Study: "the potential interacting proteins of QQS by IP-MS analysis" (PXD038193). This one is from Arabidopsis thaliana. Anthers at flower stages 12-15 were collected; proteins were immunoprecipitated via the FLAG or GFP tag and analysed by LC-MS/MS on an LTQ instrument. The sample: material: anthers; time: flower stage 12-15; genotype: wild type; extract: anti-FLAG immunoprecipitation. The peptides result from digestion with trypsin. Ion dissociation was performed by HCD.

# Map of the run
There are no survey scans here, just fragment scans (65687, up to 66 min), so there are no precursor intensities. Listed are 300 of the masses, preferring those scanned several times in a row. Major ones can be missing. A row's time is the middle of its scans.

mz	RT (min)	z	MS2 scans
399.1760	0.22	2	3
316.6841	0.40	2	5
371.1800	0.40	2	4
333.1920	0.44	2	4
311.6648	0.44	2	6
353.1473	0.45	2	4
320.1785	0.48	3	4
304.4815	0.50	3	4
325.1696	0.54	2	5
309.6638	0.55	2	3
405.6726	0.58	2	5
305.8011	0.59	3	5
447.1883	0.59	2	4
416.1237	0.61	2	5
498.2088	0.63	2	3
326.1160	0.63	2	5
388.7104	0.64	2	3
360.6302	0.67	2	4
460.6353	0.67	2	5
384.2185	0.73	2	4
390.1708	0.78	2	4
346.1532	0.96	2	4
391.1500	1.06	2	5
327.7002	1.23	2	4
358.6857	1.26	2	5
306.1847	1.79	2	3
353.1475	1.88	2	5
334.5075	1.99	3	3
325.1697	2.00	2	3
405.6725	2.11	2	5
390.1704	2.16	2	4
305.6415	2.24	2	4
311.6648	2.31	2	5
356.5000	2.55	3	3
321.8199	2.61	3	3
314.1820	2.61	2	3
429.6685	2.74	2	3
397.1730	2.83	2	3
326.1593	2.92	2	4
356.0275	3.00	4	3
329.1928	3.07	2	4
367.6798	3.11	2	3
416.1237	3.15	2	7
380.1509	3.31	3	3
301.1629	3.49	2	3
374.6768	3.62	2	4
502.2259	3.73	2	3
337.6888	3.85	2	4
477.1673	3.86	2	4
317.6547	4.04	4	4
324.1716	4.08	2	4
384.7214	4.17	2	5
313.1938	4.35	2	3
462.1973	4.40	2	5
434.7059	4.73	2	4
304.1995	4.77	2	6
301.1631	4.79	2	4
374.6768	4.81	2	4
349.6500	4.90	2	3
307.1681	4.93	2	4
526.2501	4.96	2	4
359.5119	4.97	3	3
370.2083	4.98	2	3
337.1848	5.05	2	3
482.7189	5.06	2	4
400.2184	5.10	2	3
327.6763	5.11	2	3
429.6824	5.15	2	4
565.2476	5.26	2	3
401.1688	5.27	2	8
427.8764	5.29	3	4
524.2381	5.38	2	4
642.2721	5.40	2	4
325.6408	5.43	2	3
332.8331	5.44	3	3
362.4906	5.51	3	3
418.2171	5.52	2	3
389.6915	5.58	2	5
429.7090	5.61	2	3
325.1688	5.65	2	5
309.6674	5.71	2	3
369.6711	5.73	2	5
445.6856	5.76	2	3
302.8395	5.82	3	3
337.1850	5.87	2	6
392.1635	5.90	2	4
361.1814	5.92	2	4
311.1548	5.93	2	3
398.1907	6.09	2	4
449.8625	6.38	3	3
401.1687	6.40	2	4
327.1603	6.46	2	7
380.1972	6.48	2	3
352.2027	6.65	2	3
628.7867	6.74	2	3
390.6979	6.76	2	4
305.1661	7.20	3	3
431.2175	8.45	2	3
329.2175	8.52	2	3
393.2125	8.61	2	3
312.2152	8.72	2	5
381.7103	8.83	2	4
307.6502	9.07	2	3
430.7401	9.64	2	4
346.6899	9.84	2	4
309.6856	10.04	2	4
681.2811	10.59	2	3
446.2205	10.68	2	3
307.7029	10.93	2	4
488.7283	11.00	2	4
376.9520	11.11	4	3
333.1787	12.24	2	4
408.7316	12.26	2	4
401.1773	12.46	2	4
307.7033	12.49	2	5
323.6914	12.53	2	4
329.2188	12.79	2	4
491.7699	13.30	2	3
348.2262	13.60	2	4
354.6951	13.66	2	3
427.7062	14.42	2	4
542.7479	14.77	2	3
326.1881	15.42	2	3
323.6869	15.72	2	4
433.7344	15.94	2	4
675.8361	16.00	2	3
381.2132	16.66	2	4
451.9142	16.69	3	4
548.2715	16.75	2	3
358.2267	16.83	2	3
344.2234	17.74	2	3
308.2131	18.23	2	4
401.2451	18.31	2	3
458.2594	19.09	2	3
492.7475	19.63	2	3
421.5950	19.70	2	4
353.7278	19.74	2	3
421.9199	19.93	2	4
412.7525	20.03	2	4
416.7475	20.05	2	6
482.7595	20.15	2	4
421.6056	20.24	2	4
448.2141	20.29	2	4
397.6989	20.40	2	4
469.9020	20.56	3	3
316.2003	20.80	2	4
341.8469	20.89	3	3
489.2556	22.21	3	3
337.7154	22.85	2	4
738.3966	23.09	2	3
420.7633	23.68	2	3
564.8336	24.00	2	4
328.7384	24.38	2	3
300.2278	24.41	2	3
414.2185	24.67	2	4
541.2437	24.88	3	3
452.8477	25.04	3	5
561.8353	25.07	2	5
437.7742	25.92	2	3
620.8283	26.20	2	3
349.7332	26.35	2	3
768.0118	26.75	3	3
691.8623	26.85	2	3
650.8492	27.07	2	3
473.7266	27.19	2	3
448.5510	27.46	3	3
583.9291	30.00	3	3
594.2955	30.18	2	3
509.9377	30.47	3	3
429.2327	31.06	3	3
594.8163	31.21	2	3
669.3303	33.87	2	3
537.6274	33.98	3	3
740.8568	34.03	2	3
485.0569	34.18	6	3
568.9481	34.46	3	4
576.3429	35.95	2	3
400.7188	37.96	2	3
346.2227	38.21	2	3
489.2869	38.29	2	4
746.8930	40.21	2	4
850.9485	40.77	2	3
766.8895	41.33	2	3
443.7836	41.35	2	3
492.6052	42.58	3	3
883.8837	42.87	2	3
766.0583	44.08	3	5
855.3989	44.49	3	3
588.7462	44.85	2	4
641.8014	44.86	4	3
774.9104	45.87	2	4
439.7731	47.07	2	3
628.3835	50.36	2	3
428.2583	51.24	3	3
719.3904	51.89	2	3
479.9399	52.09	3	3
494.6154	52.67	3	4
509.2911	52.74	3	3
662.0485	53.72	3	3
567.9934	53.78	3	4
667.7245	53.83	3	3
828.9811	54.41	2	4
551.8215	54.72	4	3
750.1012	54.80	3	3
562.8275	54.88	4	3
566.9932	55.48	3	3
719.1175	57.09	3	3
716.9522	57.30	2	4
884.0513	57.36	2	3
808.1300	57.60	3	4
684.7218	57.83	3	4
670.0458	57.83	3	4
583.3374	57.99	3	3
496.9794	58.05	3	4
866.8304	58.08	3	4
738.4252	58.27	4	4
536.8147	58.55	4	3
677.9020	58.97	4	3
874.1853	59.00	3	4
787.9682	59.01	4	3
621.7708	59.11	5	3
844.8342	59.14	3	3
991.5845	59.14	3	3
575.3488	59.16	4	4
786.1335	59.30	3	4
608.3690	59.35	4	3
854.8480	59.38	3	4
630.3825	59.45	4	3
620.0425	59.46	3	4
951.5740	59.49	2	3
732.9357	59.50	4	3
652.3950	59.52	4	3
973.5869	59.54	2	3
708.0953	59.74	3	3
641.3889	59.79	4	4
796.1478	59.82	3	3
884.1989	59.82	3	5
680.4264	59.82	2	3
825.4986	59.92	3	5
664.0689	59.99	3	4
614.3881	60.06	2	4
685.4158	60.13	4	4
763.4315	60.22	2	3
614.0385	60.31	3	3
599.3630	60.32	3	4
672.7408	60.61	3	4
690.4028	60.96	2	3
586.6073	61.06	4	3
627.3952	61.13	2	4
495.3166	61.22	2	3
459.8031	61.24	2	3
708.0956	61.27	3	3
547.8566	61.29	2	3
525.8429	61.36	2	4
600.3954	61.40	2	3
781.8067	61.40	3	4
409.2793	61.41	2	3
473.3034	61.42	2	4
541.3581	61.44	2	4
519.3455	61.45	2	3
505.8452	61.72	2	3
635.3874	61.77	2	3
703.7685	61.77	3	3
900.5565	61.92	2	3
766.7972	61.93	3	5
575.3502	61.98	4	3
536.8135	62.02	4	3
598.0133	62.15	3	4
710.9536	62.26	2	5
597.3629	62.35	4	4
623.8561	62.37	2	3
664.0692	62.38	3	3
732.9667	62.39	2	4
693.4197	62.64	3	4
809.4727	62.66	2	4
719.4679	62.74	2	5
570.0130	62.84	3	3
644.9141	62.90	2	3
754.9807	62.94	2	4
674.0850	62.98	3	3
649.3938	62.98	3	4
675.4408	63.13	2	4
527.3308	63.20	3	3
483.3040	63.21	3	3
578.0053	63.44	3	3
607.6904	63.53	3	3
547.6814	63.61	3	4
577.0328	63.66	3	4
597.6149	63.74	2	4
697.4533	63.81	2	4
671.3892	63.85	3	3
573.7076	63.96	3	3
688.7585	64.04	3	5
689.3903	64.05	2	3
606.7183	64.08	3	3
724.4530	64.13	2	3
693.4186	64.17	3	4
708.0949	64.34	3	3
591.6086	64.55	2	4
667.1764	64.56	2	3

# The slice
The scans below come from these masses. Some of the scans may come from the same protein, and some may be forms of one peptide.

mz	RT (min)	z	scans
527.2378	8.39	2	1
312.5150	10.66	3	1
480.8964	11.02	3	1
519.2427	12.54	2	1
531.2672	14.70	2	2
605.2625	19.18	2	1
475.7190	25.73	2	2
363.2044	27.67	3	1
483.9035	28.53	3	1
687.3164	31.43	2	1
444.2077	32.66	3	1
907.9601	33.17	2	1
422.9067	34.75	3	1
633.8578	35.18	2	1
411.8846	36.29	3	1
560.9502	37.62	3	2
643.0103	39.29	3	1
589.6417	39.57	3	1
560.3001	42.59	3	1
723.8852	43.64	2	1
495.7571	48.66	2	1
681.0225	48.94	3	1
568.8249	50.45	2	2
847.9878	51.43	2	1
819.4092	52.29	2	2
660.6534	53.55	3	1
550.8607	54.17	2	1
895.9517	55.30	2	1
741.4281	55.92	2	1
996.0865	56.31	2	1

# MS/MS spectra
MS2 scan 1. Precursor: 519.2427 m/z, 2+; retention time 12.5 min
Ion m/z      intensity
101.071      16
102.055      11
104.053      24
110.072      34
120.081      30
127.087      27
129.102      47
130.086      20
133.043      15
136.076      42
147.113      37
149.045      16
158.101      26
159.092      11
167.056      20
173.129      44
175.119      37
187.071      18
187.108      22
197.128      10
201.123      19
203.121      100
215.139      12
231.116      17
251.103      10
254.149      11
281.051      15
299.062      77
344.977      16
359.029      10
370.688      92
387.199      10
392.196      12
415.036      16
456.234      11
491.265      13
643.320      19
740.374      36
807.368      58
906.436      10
Matched peaks: {"147.11": "y1 +K", "392.20": "y4 +GGM", "491.27": "y5 +V", "807.37": "y9", "906.44": "y10 +V", "231.12": "b2 +MV", "129.10": "y1-H2O", "130.09": "y1-NH3", "203.12": "a2", "104.05": "immonium M"}
Best hit: MVGGSDVGGMK
Match confidence: near certain
Protein: Probable cinnamyl alcohol dehydrogenase 9 (CAD9, P42734)

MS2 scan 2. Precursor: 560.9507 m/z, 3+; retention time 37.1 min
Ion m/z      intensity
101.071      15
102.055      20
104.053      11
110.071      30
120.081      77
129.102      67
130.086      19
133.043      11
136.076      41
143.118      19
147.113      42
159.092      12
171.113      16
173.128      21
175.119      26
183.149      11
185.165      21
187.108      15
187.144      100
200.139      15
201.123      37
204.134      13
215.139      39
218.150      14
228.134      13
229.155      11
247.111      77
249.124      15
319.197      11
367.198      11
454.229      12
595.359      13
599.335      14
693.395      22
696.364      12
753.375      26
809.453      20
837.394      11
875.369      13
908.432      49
Matched peaks: {"147.11": "y1 +K", "218.15": "y2 +A", "319.20": "y3 +T", "693.40": "y6 +FNI", "875.37": "b7", "129.10": "y1-H2O", "130.09": "y1-NH3", "200.14": "y2-H2O", "201.12": "y2-NH3", "101.07": "immonium Q", "104.05": "immonium M", "110.07": "immonium H", "120.08": "immonium F", "136.08": "immonium Y"}
Best hit: LAHYM[+15.9949]QDIFNITAK
Match confidence: very likely
Protein: Importin subunit beta-1 (KPNB1, Q9FJD4)

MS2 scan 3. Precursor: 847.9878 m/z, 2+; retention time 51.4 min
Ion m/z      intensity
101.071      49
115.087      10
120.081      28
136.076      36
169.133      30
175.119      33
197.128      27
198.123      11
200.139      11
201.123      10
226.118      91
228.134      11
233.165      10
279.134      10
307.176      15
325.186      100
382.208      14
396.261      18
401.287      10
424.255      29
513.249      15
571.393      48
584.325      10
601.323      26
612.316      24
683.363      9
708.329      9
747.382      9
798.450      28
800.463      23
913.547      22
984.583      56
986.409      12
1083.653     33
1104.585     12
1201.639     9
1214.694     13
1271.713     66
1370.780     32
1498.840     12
Matched peaks: {"175.12": "y1 +R", "401.29": "y3 +LL", "571.39": "y5 +GI", "800.46": "y7 +ND", "913.55": "y8 +I", "984.58": "y9 +A", "1083.65": "y10 +V", "1214.69": "y11 +M", "1271.71": "y12 +G", "1370.78": "y13 +V", "1498.84": "y14 +Q", "798.45": "y15++ +P", "197.13": "b2 +VP", "325.19": "b3 +Q", "424.26": "b4 +V", "612.32": "b6 +GM", "307.18": "b3-H2O", "169.13": "a2", "396.26": "a4", "584.33": "a6", "198.12": "PQ-CO internal", "200.14": "QV-CO internal", "226.12": "PQ internal", "228.13": "QV internal", "382.21": "PQVG internal", "513.25": "PQVGM internal", "101.07": "immonium Q"}
Best hit: VPQVGMVAINDGILLR
Match confidence: near certain
Protein: Farnesyl pyrophosphate synthase 1, mitochondrial (FPS1, Q09152)

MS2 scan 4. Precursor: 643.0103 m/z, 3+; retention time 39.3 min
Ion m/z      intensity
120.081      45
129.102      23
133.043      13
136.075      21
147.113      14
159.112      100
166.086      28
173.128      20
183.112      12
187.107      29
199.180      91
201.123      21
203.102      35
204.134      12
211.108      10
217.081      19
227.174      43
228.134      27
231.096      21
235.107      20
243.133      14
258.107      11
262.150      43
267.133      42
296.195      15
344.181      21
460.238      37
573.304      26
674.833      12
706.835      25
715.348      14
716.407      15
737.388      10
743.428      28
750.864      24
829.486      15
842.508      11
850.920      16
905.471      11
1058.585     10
Matched peaks: {"262.15": "y2 +SR", "715.35": "y13++", "750.86": "y14++ +A", "850.92": "y16++ +SL", "227.17": "b2 +LL", "706.84": "y13-NH3++", "296.20": "b3-H2O", "199.18": "a2", "258.11": "AGE internal"}
Best hit: LLSLAGELANDEKPVDSR
Match confidence: very likely
Protein: Importin subunit beta-1 (KPNB1, Q9FJD4)

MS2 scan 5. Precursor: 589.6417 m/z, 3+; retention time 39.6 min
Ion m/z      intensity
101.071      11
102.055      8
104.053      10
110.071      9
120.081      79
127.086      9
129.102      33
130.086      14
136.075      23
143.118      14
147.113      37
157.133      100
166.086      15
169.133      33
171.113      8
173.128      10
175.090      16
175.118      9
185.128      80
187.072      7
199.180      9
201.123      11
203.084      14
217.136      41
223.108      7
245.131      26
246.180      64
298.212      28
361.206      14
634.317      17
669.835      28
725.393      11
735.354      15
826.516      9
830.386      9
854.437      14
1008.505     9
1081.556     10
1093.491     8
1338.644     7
Matched peaks: {"147.11": "y1 +K", "246.18": "y2 +V", "361.21": "y3 +D", "725.39": "y6 +NHI", "854.44": "y7 +E", "1081.56": "y9 +NL", "634.32": "y11++ +GE", "669.84": "y12++ +A", "735.35": "y13++ +M", "185.13": "b2 +AL", "298.21": "b3 +L", "129.10": "y1-H2O", "130.09": "y1-NH3", "157.13": "a2", "175.09": "MA-CO internal", "187.07": "GE internal", "203.08": "MA internal", "217.14": "LM-CO internal", "245.13": "LM internal", "102.06": "immonium E", "104.05": "immonium M", "110.07": "immonium H"}
Best hit: ALLMAGENLENHIDVK
Match confidence: near certain
Protein: Farnesyl pyrophosphate synthase 1, mitochondrial (FPS1, Q09152)

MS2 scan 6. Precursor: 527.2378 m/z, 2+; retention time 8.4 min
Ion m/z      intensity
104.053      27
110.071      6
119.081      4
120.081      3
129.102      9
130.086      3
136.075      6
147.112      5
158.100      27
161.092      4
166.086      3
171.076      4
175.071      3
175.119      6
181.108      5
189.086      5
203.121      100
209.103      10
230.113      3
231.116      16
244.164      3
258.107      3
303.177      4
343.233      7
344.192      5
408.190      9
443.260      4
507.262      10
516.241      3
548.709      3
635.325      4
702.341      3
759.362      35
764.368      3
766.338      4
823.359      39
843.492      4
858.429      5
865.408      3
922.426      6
Relative to scan 1, this peptide measures about 15.99 Da heavier. Shared peaks include scan 1's b2 and y1. Moved by the same mass: scan 1's y4 to 408.19, y5 to 507.26, y9 to 823.36, y10 to 922.43.
Matched peaks: {"147.11": "y1 +K", "408.19": "y4 +GGM[+15.9949]", "507.26": "y5 +V", "766.34": "y8 +GSD", "823.36": "y9 +G", "922.43": "y10 +V", "231.12": "b2 +MV", "129.10": "y1-H2O", "130.09": "y1-NH3", "344.19": "y4-CH4SO", "443.26": "y5-CH4SO", "702.34": "y8-CH4SO", "759.36": "y9-CH4SO", "858.43": "y10-CH4SO", "203.12": "a2", "104.05": "immonium M"}
Best hit: MVGGSDVGGM[+15.9949]K
Match confidence: near certain
Protein: Probable cinnamyl alcohol dehydrogenase 9 (CAD9, P42734)

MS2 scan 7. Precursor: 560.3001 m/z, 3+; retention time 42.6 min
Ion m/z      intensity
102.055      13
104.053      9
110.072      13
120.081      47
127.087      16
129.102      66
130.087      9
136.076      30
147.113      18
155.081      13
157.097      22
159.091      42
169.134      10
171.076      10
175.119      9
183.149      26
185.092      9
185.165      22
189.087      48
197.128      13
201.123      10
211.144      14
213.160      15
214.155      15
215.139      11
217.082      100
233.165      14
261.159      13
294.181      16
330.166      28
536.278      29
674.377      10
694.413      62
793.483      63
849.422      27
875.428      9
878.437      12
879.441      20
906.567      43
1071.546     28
Matched peaks: {"147.11": "y1 +K", "875.43": "y7", "1071.55": "y9 +PV", "536.28": "y9++", "157.10": "b2 +GV", "130.09": "y1-NH3", "129.10": "a2", "102.06": "immonium E", "110.07": "immonium H", "120.08": "immonium F"}
Best hit: GVGPSPIPVDEFSLHK
Match confidence: very likely
Protein: Sterol 3-beta-glucosyltransferase UGT80A2 (UGT80A2, Q9M8Z7)

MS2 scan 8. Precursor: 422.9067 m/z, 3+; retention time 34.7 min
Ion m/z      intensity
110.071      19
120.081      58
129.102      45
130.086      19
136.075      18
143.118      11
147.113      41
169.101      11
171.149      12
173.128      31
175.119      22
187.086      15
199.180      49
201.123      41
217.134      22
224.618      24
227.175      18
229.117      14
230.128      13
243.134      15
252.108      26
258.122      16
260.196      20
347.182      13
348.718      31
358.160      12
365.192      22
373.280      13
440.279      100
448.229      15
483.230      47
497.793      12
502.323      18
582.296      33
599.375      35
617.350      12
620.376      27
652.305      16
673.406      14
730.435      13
Matched peaks: {"147.11": "y1 +K", "260.20": "y2 +I", "373.28": "y3 +L", "502.32": "y4 +E", "730.44": "y6 +DI", "252.11": "b2 +HN", "365.19": "b3 +I", "652.31": "b6 +TAD", "129.10": "y1-H2O", "130.09": "y1-NH3", "347.18": "b3-H2O", "448.23": "b4-H2O", "224.62": "b4-H2O++", "358.16": "DIE internal", "110.07": "immonium H"}
Best hit: HNITADIELIK
Match confidence: near certain
Protein: Probable cinnamyl alcohol dehydrogenase 9 (CAD9, P42734)

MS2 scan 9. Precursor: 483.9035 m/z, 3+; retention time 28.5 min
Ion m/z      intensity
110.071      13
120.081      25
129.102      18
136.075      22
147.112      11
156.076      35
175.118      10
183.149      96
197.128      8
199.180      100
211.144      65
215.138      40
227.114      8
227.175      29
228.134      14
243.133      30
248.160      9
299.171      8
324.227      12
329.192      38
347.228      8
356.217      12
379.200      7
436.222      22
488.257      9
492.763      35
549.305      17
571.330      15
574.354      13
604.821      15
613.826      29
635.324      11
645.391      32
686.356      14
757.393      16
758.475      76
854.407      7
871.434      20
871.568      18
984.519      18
Matched peaks: {"175.12": "y1 +R", "488.26": "y4 +NQA", "635.32": "y5 +F", "120.08": "immonium F"}
Best hit: KDDVDEIFNQAR
Match confidence: very likely
Protein: Plant UBX domain-containing protein 4 (PUX4, Q8RWU7)

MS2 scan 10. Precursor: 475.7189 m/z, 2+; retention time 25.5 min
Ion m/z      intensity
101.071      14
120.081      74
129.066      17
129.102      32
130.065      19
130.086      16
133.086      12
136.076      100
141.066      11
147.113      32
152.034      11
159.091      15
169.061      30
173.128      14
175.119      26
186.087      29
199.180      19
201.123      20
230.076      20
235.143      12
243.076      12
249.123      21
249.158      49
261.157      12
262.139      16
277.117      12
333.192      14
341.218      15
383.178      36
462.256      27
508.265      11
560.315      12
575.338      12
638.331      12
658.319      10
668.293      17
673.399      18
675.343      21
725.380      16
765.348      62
Matched peaks: {"175.12": "y1 +R", "508.27": "y3 +WF", "668.29": "y4 +C[+57.0215]", "765.35": "y5 +P", "383.18": "y5++", "186.09": "b2 +GQ", "169.06": "b2-NH3", "101.07": "immonium Q", "120.08": "immonium F", "159.09": "immonium W"}
Best hit: GQPC[+57.0215]WFR
Match confidence: very likely
Protein: Farnesyl pyrophosphate synthase 1, mitochondrial (FPS1, Q09152) (or a close relative)

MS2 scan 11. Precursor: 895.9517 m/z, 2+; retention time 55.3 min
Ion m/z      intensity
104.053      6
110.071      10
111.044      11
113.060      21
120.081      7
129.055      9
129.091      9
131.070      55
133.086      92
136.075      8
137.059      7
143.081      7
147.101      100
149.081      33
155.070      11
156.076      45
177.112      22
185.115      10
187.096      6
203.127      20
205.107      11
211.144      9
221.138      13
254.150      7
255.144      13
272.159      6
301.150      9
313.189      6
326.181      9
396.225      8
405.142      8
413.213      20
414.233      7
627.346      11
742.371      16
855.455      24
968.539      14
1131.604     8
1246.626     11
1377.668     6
Matched peaks: {"156.08": "y1 +H", "255.14": "y2 +V", "326.18": "y3 +A", "413.21": "y4 +S", "627.35": "y6 +TI", "742.37": "y7 +D", "855.46": "y8 +I", "968.54": "y9 +I", "1131.60": "y10 +Y", "1246.63": "y11 +D", "1377.67": "y12 +M", "143.08": "b2 +AA", "313.19": "b4 +IG", "414.23": "b5 +T", "396.23": "b5-H2O", "254.15": "IGT-H2O internal", "272.16": "IGT internal", "405.14": "GTMD internal", "104.05": "immonium M", "110.07": "immonium H", "136.08": "immonium Y"}
Best hit: AAIGTMDYIIDTISAVH
Match confidence: near certain
Protein: Probable cinnamyl alcohol dehydrogenase 9 (CAD9, P42734)

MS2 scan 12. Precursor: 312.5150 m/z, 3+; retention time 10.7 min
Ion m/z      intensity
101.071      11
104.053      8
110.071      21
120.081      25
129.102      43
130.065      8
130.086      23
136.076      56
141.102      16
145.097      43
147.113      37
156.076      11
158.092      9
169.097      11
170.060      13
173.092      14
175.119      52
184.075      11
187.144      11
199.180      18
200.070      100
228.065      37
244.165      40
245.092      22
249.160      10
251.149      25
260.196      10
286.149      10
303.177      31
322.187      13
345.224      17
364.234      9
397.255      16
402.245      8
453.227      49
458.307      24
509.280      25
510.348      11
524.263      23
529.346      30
Matched peaks: {"175.12": "y1 +R", "303.18": "y2 +Q", "402.25": "y3 +V", "158.09": "y1-NH3", "286.15": "y2-NH3", "101.07": "immonium Q", "136.08": "immonium Y"}
Best hit: KYELVQR
Match confidence: very likely
Protein: Importin subunit beta-1 (KPNB1, Q9FJD4)

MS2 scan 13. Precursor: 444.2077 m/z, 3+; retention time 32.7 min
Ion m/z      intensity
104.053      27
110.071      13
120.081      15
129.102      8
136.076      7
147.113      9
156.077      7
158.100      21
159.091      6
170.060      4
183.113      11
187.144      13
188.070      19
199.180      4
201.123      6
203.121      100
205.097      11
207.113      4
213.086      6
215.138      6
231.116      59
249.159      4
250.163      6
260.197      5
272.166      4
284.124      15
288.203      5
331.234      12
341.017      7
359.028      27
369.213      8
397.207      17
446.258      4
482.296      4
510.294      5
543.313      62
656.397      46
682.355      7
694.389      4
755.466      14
Matched peaks: {"156.08": "y1 +H", "201.12": "a2", "110.07": "immonium H", "120.08": "immonium F"}
Best hit: EVETVFHEFGH
Match confidence: long shot
Other possibilities: EVSSESGGSYSLK via the M+1 peak - long shot
The fragments do not clearly separate these candidates.
Protein: Probable cytosolic oligopeptidase A (CYOP, Q949P2) (or a close relative), if the peptide is right

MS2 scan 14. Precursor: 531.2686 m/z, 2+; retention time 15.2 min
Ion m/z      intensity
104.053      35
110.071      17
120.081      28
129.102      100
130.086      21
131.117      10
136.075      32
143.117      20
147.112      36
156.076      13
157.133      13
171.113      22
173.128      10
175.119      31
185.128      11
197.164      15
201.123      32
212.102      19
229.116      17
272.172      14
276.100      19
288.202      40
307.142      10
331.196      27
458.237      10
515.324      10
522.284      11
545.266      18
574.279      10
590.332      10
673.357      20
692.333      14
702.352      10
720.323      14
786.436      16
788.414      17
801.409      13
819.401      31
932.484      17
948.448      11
Matched peaks: {"147.11": "y1 +K", "331.20": "y3 +PS", "574.28": "y5 +QD", "673.36": "y6 +V", "786.44": "y7 +L", "276.10": "b3 +SGM", "129.10": "y1-H2O", "130.09": "y1-NH3", "104.05": "immonium M"}
Best hit: SGMLVQDPSK
Match confidence: very likely
Protein: Plant UBX domain-containing protein 4 (PUX4, Q8RWU7)

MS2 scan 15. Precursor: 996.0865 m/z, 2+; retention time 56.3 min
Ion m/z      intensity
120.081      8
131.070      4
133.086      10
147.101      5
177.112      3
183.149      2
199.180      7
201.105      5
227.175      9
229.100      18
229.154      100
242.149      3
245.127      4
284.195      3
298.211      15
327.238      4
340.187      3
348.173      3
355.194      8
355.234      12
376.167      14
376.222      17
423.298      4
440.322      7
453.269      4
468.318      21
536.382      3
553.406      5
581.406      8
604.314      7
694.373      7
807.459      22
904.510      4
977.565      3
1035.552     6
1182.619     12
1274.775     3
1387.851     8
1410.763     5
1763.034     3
Matched peaks: {"229.15": "y2 +PL", "376.22": "y3 +F", "604.31": "y5 +PM", "1410.76": "y12", "227.18": "b2 +LI", "298.21": "b3 +A", "468.32": "b5 +LG", "581.41": "b6 +L", "1274.78": "b12", "1387.85": "b13 +L", "199.18": "a2", "440.32": "a5", "553.41": "a6", "201.11": "PM-CO internal", "229.10": "PM internal", "242.15": "ALG internal", "245.13": "FP internal", "284.20": "LGL internal", "340.19": "LPE internal", "355.19": "PEK internal", "355.23": "IALG internal", "376.17": "PMF internal", "453.27": "PLEL internal", "694.37": "PEKPLE internal", "120.08": "immonium F"}
Best hit: LIALGLPEKPLELPMFPL
Match confidence: very likely
Protein: Probable cinnamyl alcohol dehydrogenase 9 (CAD9, P42734)

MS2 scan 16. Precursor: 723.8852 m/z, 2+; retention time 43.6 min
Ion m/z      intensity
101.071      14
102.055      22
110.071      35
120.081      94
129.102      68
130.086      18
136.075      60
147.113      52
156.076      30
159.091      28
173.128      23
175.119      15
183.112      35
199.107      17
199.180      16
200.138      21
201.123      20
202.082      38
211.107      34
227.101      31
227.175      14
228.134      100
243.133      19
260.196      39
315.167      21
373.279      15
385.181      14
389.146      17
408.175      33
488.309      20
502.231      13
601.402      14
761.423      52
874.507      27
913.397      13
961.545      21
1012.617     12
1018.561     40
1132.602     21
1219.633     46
Matched peaks: {"147.11": "y1 +K", "260.20": "y2 +L", "373.28": "y3 +I", "488.31": "y4 +D", "601.40": "y5 +L", "761.42": "y6 +C[+57.0215]", "874.51": "y7 +I", "961.55": "y8 +S", "1018.56": "y9 +G", "1132.60": "y10 +N", "1219.63": "y11 +S", "228.13": "b2 +IN", "315.17": "b3 +S", "129.10": "y1-H2O", "130.09": "y1-NH3", "211.11": "b2-NH3", "200.14": "a2", "173.13": "SI-CO internal", "183.11": "SI-H2O internal", "199.18": "IL-CO internal", "201.12": "SI internal", "202.08": "NS internal", "227.18": "IL internal", "389.15": "C[+57.0215]LD internal", "502.23": "IC[+57.0215]LD internal"}
Best hit: INSNGSIC[+57.0215]LDILK
Match confidence: near certain
Protein: Ubiquitin-conjugating enzyme E2 8 (UBC8, P35131) (or a close relative)

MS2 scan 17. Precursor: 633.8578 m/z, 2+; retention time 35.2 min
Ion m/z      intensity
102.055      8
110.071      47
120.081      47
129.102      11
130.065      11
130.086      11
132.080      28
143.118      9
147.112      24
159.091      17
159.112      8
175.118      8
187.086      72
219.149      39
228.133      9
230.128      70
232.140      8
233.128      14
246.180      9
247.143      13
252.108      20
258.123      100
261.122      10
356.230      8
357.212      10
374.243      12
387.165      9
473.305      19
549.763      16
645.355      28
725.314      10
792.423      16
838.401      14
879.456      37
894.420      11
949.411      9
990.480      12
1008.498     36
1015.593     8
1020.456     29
Matched peaks: {"147.11": "y1 +K", "1015.59": "y9", "252.11": "b2 +HN", "894.42": "b8", "129.10": "y1-H2O", "130.09": "y1-NH3", "357.21": "y6-NH3++", "990.48": "b9-NH3", "102.06": "immonium E", "110.07": "immonium H"}
Best hit: HNITADIELIK
Match confidence: very likely
Protein: Probable cinnamyl alcohol dehydrogenase 9 (CAD9, P42734)
Likely interfering peptide: AWESFGDVQVK (2+), giving y2 246.18, b2 258.12, b3 387.17, y4 473.31, y6 645.36, y7 792.42, y8 879.46, y9 1008.50

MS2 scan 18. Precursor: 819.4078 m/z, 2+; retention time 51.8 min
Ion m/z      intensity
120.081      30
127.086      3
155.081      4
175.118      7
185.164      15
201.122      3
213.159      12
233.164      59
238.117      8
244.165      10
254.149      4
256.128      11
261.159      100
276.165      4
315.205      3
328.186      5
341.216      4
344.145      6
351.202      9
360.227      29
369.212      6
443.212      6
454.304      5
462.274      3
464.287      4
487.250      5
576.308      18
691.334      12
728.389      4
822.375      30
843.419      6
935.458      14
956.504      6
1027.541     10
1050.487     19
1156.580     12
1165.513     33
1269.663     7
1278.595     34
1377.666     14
Matched peaks: {"175.12": "y1 +R", "276.17": "y2 +T", "576.31": "y5 +NSV", "691.33": "y6 +D", "822.38": "y7 +M", "935.46": "y8 +I", "1050.49": "y9 +D", "1165.51": "y10 +D", "1278.60": "y11 +L", "1377.67": "y12 +V", "261.16": "b2 +FL", "360.23": "b3 +V", "233.16": "a2", "185.16": "LV-CO internal", "201.12": "VT internal", "213.16": "LV internal", "328.19": "VLD internal", "344.15": "LDD internal", "443.21": "VLDD internal", "120.08": "immonium F"}
Best hit: FLVLDDIMDNSVTR
Match confidence: very likely
Protein: Farnesyl pyrophosphate synthase 1, mitochondrial (FPS1, Q09152) (or a close relative)

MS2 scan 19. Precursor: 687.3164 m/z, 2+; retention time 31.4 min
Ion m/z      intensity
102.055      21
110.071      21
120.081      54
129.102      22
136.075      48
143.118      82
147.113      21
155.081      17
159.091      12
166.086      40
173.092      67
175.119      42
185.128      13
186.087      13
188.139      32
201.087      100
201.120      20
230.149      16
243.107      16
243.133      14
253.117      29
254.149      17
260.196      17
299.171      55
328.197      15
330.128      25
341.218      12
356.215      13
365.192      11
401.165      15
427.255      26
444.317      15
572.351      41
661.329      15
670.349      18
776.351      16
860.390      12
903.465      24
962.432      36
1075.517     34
Matched peaks: {"166.09": "y1 +F", "253.12": "y2 +S", "860.39": "y8", "201.09": "b2 +AE", "330.13": "b3 +E", "401.17": "b4 +A", "173.09": "a2", "299.17": "AIN internal", "365.19": "INH internal", "102.06": "immonium E", "110.07": "immonium H", "120.08": "immonium F"}
Best hit: AEEAINHLGADSF
Match confidence: near certain
Protein: Probable cinnamyl alcohol dehydrogenase 9 (CAD9, P42734)

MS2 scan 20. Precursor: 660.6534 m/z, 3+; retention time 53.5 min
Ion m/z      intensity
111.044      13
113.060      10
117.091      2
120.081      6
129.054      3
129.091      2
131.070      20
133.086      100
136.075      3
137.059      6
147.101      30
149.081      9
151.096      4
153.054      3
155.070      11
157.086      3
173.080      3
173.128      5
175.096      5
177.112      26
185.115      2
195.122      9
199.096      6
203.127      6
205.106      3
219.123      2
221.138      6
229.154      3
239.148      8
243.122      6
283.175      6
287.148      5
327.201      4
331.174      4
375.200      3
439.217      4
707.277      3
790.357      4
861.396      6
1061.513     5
Matched peaks: {"439.22": "y3 +YEK", "790.36": "y6 +STY", "861.40": "y7 +A", "1061.51": "y9 +SI", "707.28": "b6", "120.08": "immonium F", "136.08": "immonium Y"}
Best hit: QAAFEC[+57.0215]LVSIASTYYEK
Match confidence: very likely
Protein: Importin subunit beta-1 (KPNB1, Q9FJD4)

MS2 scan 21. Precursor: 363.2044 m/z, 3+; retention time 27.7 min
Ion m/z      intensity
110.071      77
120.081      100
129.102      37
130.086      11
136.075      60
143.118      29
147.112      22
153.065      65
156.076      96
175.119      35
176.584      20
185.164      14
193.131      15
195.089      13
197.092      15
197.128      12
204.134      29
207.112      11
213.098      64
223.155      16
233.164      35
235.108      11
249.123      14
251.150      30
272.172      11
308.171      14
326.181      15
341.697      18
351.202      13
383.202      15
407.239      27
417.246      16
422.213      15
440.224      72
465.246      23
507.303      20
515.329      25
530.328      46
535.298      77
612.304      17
Matched peaks: {"156.08": "y1 +H", "213.10": "y2 +G", "326.18": "y3 +L", "383.20": "y4 +G", "440.22": "y5 +G", "251.15": "b2 +HL", "308.17": "b3 +G", "407.24": "b4 +V", "535.30": "b6 +AG", "195.09": "y2-H2O", "223.16": "a2", "507.30": "a6", "110.07": "immonium H"}
Best hit: HLGVAGLGGLGH
Match confidence: near certain
Protein: Probable cinnamyl alcohol dehydrogenase 9 (CAD9, P42734)

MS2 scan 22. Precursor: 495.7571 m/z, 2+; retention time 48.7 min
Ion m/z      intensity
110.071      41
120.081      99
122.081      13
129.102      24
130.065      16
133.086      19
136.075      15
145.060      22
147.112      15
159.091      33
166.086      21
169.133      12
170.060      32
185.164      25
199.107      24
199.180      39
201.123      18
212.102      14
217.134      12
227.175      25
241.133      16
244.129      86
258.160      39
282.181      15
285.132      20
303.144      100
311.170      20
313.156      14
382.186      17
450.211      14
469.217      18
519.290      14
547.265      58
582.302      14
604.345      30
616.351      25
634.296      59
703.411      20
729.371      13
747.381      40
Matched peaks: {"166.09": "y1 +F", "303.14": "y2 +H", "450.21": "y3 +F", "547.27": "y4 +P", "634.30": "y5 +S", "747.38": "y6 +L", "145.06": "b2 +SG", "244.13": "b3 +V", "285.13": "y2-H2O", "729.37": "y6-H2O", "201.12": "LS internal", "382.19": "PFH internal", "469.22": "SPFH internal", "110.07": "immonium H", "120.08": "immonium F"}
Best hit: SGVLSPFHF
Match confidence: near certain
Protein: Probable cinnamyl alcohol dehydrogenase 9 (CAD9, P42734) (or a close relative)

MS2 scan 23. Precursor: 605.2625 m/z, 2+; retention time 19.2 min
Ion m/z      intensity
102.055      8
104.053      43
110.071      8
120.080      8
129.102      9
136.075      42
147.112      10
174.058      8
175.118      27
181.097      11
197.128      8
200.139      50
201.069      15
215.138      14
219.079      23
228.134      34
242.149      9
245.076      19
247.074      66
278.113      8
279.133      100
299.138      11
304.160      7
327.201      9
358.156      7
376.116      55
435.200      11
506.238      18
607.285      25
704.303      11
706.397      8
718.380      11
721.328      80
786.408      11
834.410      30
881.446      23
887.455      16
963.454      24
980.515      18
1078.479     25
Matched peaks: {"175.12": "y1 +R", "304.16": "y2 +E", "435.20": "y3 +M", "506.24": "y4 +A", "607.29": "y5 +T", "721.33": "y6 +N", "834.41": "y7 +I", "963.45": "y8 +E", "1078.48": "y9 +D", "247.07": "b2 +MD", "376.12": "b3 +E", "219.08": "a2", "200.14": "IN-CO internal", "228.13": "IN internal", "245.08": "DE internal", "102.06": "immonium E", "104.05": "immonium M"}
Best hit: MDEINTAMER
Match confidence: near certain
Protein: Probable cinnamyl alcohol dehydrogenase 9 (CAD9, P42734)

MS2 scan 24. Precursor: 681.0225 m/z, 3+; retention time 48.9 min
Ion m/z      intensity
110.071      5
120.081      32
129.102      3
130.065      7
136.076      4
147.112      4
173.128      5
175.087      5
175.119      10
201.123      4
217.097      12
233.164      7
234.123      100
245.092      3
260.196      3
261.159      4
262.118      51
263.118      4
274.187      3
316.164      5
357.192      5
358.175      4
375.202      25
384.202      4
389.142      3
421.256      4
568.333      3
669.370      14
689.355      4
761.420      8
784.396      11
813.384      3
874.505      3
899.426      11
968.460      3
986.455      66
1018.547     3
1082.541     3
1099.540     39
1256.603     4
Compared with scan 16, the neutral mass is about 594.29 Da heavier. The peaks in common include scan 16's y1, y2, y6 and y7.
Matched peaks: {"147.11": "y1 +K", "260.20": "y2 +L", "761.42": "y6", "874.51": "y7 +I", "384.20": "b3 +VFH", "129.10": "y1-H2O", "110.07": "immonium H", "120.08": "immonium F"}
Best hit: VFHPNINSNGSIC[+57.0215]LDILK
Match confidence: very likely
Protein: Ubiquitin-conjugating enzyme E2 8 (UBC8, P35131) (or a close relative)

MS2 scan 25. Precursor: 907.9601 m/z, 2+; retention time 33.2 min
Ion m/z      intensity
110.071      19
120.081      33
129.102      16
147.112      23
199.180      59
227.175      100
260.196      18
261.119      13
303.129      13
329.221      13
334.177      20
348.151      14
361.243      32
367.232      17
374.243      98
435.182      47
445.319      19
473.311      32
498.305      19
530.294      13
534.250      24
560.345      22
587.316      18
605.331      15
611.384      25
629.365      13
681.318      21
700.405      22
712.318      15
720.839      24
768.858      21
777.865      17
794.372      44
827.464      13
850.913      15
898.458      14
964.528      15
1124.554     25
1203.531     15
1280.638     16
Matched peaks: {"147.11": "y1 +K", "260.20": "y2 +I", "361.24": "y3 +T", "498.31": "y4 +H", "611.38": "y5 +L", "827.46": "y7 +TD", "964.53": "y8 +H", "1124.55": "y9 +C[+57.0215]", "1280.64": "y11 +GV", "720.84": "y12++ +C[+57.0215]", "794.37": "y13++ +F", "850.91": "y14++ +L", "227.18": "b2 +IL", "374.24": "b3 +F", "1203.53": "b10", "777.87": "b13++ +LHT", "129.10": "y1-H2O", "712.32": "y12-NH3++", "768.86": "b13-H2O++", "199.18": "a2", "898.46": "p-H2O++", "110.07": "immonium H", "120.08": "immonium F"}
Best hit: ILFC[+57.0215]GVC[+57.0215]HTDLHTIK via the M+1 peak
Match confidence: near certain
Protein: Probable cinnamyl alcohol dehydrogenase 9 (CAD9, P42734)

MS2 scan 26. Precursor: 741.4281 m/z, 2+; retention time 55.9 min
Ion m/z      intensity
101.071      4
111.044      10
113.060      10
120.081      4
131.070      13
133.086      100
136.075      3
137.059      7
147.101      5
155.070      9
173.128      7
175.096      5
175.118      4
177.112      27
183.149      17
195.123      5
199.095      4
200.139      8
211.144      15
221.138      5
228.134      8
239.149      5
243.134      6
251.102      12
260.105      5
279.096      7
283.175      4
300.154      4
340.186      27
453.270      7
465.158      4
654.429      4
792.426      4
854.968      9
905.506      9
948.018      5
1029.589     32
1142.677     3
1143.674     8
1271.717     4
Matched peaks: {"175.12": "y1 +R", "654.43": "y6", "1029.59": "y9 +PMF", "1142.68": "y10 +L", "1271.72": "y11 +E", "211.14": "b2 +PL", "340.19": "b3 +E", "453.27": "b4 +L", "183.15": "a2", "120.08": "immonium F"}
Best hit: PLELPMFPLVLGR
Match confidence: likely
Protein: Probable cinnamyl alcohol dehydrogenase 9 (CAD9, P42734), if the peptide is right

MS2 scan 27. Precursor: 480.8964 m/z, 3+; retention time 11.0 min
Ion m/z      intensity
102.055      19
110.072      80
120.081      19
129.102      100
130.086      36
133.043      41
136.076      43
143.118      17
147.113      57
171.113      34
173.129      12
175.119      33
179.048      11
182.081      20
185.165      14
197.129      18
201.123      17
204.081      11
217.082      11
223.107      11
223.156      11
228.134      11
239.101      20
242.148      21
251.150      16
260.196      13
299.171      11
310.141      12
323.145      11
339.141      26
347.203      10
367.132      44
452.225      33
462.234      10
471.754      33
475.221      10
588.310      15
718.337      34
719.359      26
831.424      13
Matched peaks: {"147.11": "y1 +K", "260.20": "y2 +I", "129.10": "y1-H2O", "130.09": "y1-NH3", "133.04": "a1", "475.22": "p-NH3+++", "110.07": "immonium H"}
Best hit: C[+57.0215]GVC[+57.0215]HTDLHTIK
Match confidence: toss-up
Protein: Probable cinnamyl alcohol dehydrogenase 9 (CAD9, P42734), if the peptide is right

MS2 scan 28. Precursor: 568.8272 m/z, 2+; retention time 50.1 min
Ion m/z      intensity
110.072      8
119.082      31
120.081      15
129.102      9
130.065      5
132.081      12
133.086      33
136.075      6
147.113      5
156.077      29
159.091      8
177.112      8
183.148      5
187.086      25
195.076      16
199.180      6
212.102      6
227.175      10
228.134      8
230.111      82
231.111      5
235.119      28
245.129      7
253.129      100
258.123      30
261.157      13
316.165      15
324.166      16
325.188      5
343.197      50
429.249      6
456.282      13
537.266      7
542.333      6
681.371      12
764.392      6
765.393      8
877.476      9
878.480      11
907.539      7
Matched peaks: {"156.08": "y1 +H", "253.13": "y2 +P", "324.17": "y3 +A", "681.37": "y6 +IPF", "907.54": "y8 +LL", "230.11": "b2 +TQ", "343.20": "b3 +L", "456.28": "b4 +L", "235.12": "y2-H2O", "212.10": "b2-H2O", "325.19": "b3-H2O", "199.18": "LL-CO internal", "227.18": "LL internal", "245.13": "PF internal", "316.17": "PFA internal", "429.25": "IPFA internal", "110.07": "immonium H", "120.08": "immonium F"}
Best hit: TQLLIPFAPH
Match confidence: near certain
Protein: Importin subunit beta-1 (KPNB1, Q9FJD4)

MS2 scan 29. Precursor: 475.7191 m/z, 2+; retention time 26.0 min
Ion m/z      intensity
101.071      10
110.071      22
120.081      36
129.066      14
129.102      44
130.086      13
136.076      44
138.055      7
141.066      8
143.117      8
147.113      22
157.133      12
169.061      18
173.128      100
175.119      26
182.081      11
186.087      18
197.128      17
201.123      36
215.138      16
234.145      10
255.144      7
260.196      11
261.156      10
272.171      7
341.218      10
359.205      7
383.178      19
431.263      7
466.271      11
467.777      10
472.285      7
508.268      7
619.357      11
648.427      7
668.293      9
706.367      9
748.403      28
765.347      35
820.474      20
The same precursor as scan 10. Recurring here: that scan's b2, y1, y3, y4, y5 and y5++.
Matched peaks: {"175.12": "y1 +R", "508.27": "y3 +WF", "668.29": "y4 +C[+57.0215]", "765.35": "y5 +P", "383.18": "y5++", "186.09": "b2 +GQ", "169.06": "b2-NH3", "255.14": "a3", "101.07": "immonium Q", "120.08": "immonium F"}
Best hit: GQPC[+57.0215]WFR
Match confidence: toss-up
Protein: Farnesyl pyrophosphate synthase 1, mitochondrial (FPS1, Q09152) (or a close relative), if the peptide is right
Likely interfering peptide: TVEFLSPR (2+), giving b2 201.12, y2 272.17, y3 359.21, y4 472.29, y5 619.36, y6 748.40

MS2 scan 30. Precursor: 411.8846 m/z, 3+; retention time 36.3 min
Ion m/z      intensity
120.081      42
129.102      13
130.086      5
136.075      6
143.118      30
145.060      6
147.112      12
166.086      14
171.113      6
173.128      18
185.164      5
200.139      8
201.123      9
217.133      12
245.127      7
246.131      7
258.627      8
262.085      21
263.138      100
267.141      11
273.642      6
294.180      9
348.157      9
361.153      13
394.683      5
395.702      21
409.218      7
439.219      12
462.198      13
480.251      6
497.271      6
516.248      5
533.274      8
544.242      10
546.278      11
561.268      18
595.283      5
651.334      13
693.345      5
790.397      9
Compared with scan 22, the neutral mass is about 243.13 Da heavier. The peaks in common include scan 22's b2. Moved by the same mass: scan 22's y1 to 409.22 (y3 here), y2 to 546.28 (y4 here), y3 to 693.35 (y5 here), y4 to 790.40 (y6 here).
Matched peaks: {"409.22": "y3 +FSR", "546.28": "y4 +H", "273.64": "y4++", "693.35": "y5 +F", "790.40": "y6 +P", "395.70": "y6++", "439.22": "y7++ +S", "145.06": "b2 +SG", "120.08": "immonium F"}
Best hit: SGVLSPFHFSR
Match confidence: near certain
Protein: Probable cinnamyl alcohol dehydrogenase 9 (CAD9, P42734) (or a close relative)

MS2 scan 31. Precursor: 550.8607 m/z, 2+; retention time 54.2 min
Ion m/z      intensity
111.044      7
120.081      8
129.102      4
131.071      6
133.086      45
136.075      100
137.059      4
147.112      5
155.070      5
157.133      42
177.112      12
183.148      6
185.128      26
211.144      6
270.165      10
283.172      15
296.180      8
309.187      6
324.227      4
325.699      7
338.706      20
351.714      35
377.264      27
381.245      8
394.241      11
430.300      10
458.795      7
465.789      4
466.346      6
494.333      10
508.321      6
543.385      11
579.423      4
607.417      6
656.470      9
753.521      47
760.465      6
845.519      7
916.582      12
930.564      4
Matched peaks: {"147.11": "y1 +K", "430.30": "y4 +GLL", "543.39": "y5 +L", "656.47": "y6 +L", "753.52": "y7 +P", "377.26": "y7++", "916.58": "y8 +Y", "458.80": "y8++", "185.13": "b2 +AL", "129.10": "y1-H2O", "157.13": "a2", "183.15": "PL-CO internal", "211.14": "PL internal", "324.23": "PLL internal", "494.33": "PLLGL internal", "607.42": "PLLGLL internal", "136.08": "immonium Y"}
Best hit: ALYPLLGLLK
Match confidence: near certain
Protein: Probable cinnamyl alcohol dehydrogenase 9 (CAD9, P42734)

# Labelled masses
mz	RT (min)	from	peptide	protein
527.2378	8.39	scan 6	MVGGSDVGGM[+15.9949]K	CAD9
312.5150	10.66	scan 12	KYELVQR	KPNB1
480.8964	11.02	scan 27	C[+57.0215]GVC[+57.0215]HTDLHTIK (uncertain)	CAD9, if the peptide is right
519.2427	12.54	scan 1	MVGGSDVGGMK	CAD9
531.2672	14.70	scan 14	SGMLVQDPSK	PUX4
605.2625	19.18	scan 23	MDEINTAMER	CAD9
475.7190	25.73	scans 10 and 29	GQPC[+57.0215]WFR	FPS1 (or a close relative)
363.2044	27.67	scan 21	HLGVAGLGGLGH	CAD9
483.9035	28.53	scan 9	KDDVDEIFNQAR	PUX4
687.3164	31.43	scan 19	AEEAINHLGADSF	CAD9
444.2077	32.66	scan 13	EVETVFHEFGH (only a guess)	CYOP (or a close relative), if the peptide is right
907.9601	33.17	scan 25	ILFC[+57.0215]GVC[+57.0215]HTDLHTIK via the M+1 peak	CAD9
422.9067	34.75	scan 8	HNITADIELIK	CAD9
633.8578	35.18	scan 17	HNITADIELIK	CAD9
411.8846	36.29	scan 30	SGVLSPFHFSR	CAD9 (or a close relative)
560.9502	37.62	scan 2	LAHYM[+15.9949]QDIFNITAK	KPNB1
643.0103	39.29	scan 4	LLSLAGELANDEKPVDSR	KPNB1
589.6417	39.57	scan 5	ALLMAGENLENHIDVK	FPS1
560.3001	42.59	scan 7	GVGPSPIPVDEFSLHK	UGT80A2
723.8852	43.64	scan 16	INSNGSIC[+57.0215]LDILK	UBC8 (or a close relative)
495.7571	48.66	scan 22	SGVLSPFHF	CAD9 (or a close relative)
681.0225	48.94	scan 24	VFHPNINSNGSIC[+57.0215]LDILK	UBC8 (or a close relative)
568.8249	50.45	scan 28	TQLLIPFAPH	KPNB1
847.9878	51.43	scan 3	VPQVGMVAINDGILLR	FPS1
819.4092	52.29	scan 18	FLVLDDIMDNSVTR	FPS1 (or a close relative)
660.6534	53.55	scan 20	QAAFEC[+57.0215]LVSIASTYYEK	KPNB1
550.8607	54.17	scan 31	ALYPLLGLLK	CAD9
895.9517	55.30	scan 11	AAIGTMDYIIDTISAVH	CAD9
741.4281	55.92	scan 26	PLELPMFPLVLGR (uncertain)	CAD9, if the peptide is right
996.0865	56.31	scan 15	LIALGLPEKPLELPMFPL	CAD9

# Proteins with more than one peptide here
- Scans 1, 6, 8, 11, 15, 17, 19, 21, 22, 23, 25, 30 and 31: 11 peptides of Probable cinnamyl alcohol dehydrogenase 9 (CAD9, P42734). These scans cover residues 22-32, 44-58, 186-197, 220-232, 243-269, 274-291, 297-307 and 319-339 of its 360 residues. 2 of the peptides could also come from a close relative. Scans 26 and 27 may belong here too.
- Scans 2, 4, 12, 20 and 28: 5 peptides of Importin subunit beta-1 (KPNB1, Q9FJD4). These scans cover residues 39-56, 75-81, 237-267 and 782-791 of its 870 residues.
- Scans 3, 5, 10 and 18: 4 peptides of Farnesyl pyrophosphate synthase 1, mitochondrial (FPS1, Q09152). These scans cover residues 131-144, 146-168 and 245-260 of its 384 residues. 2 of the peptides could also come from a close relative. Scan 29 may belong here too.
- Scans 9 and 14: 2 peptides of Plant UBX domain-containing protein 4 (PUX4, Q8RWU7). These scans cover residues 49-70 of its 303 residues.
- Scans 16 and 24: 2 peptides of Ubiquitin-conjugating enzyme E2 8 (UBC8, P35131). These scans cover residues 73-90 of its 148 residues. Each could also come from a close relative.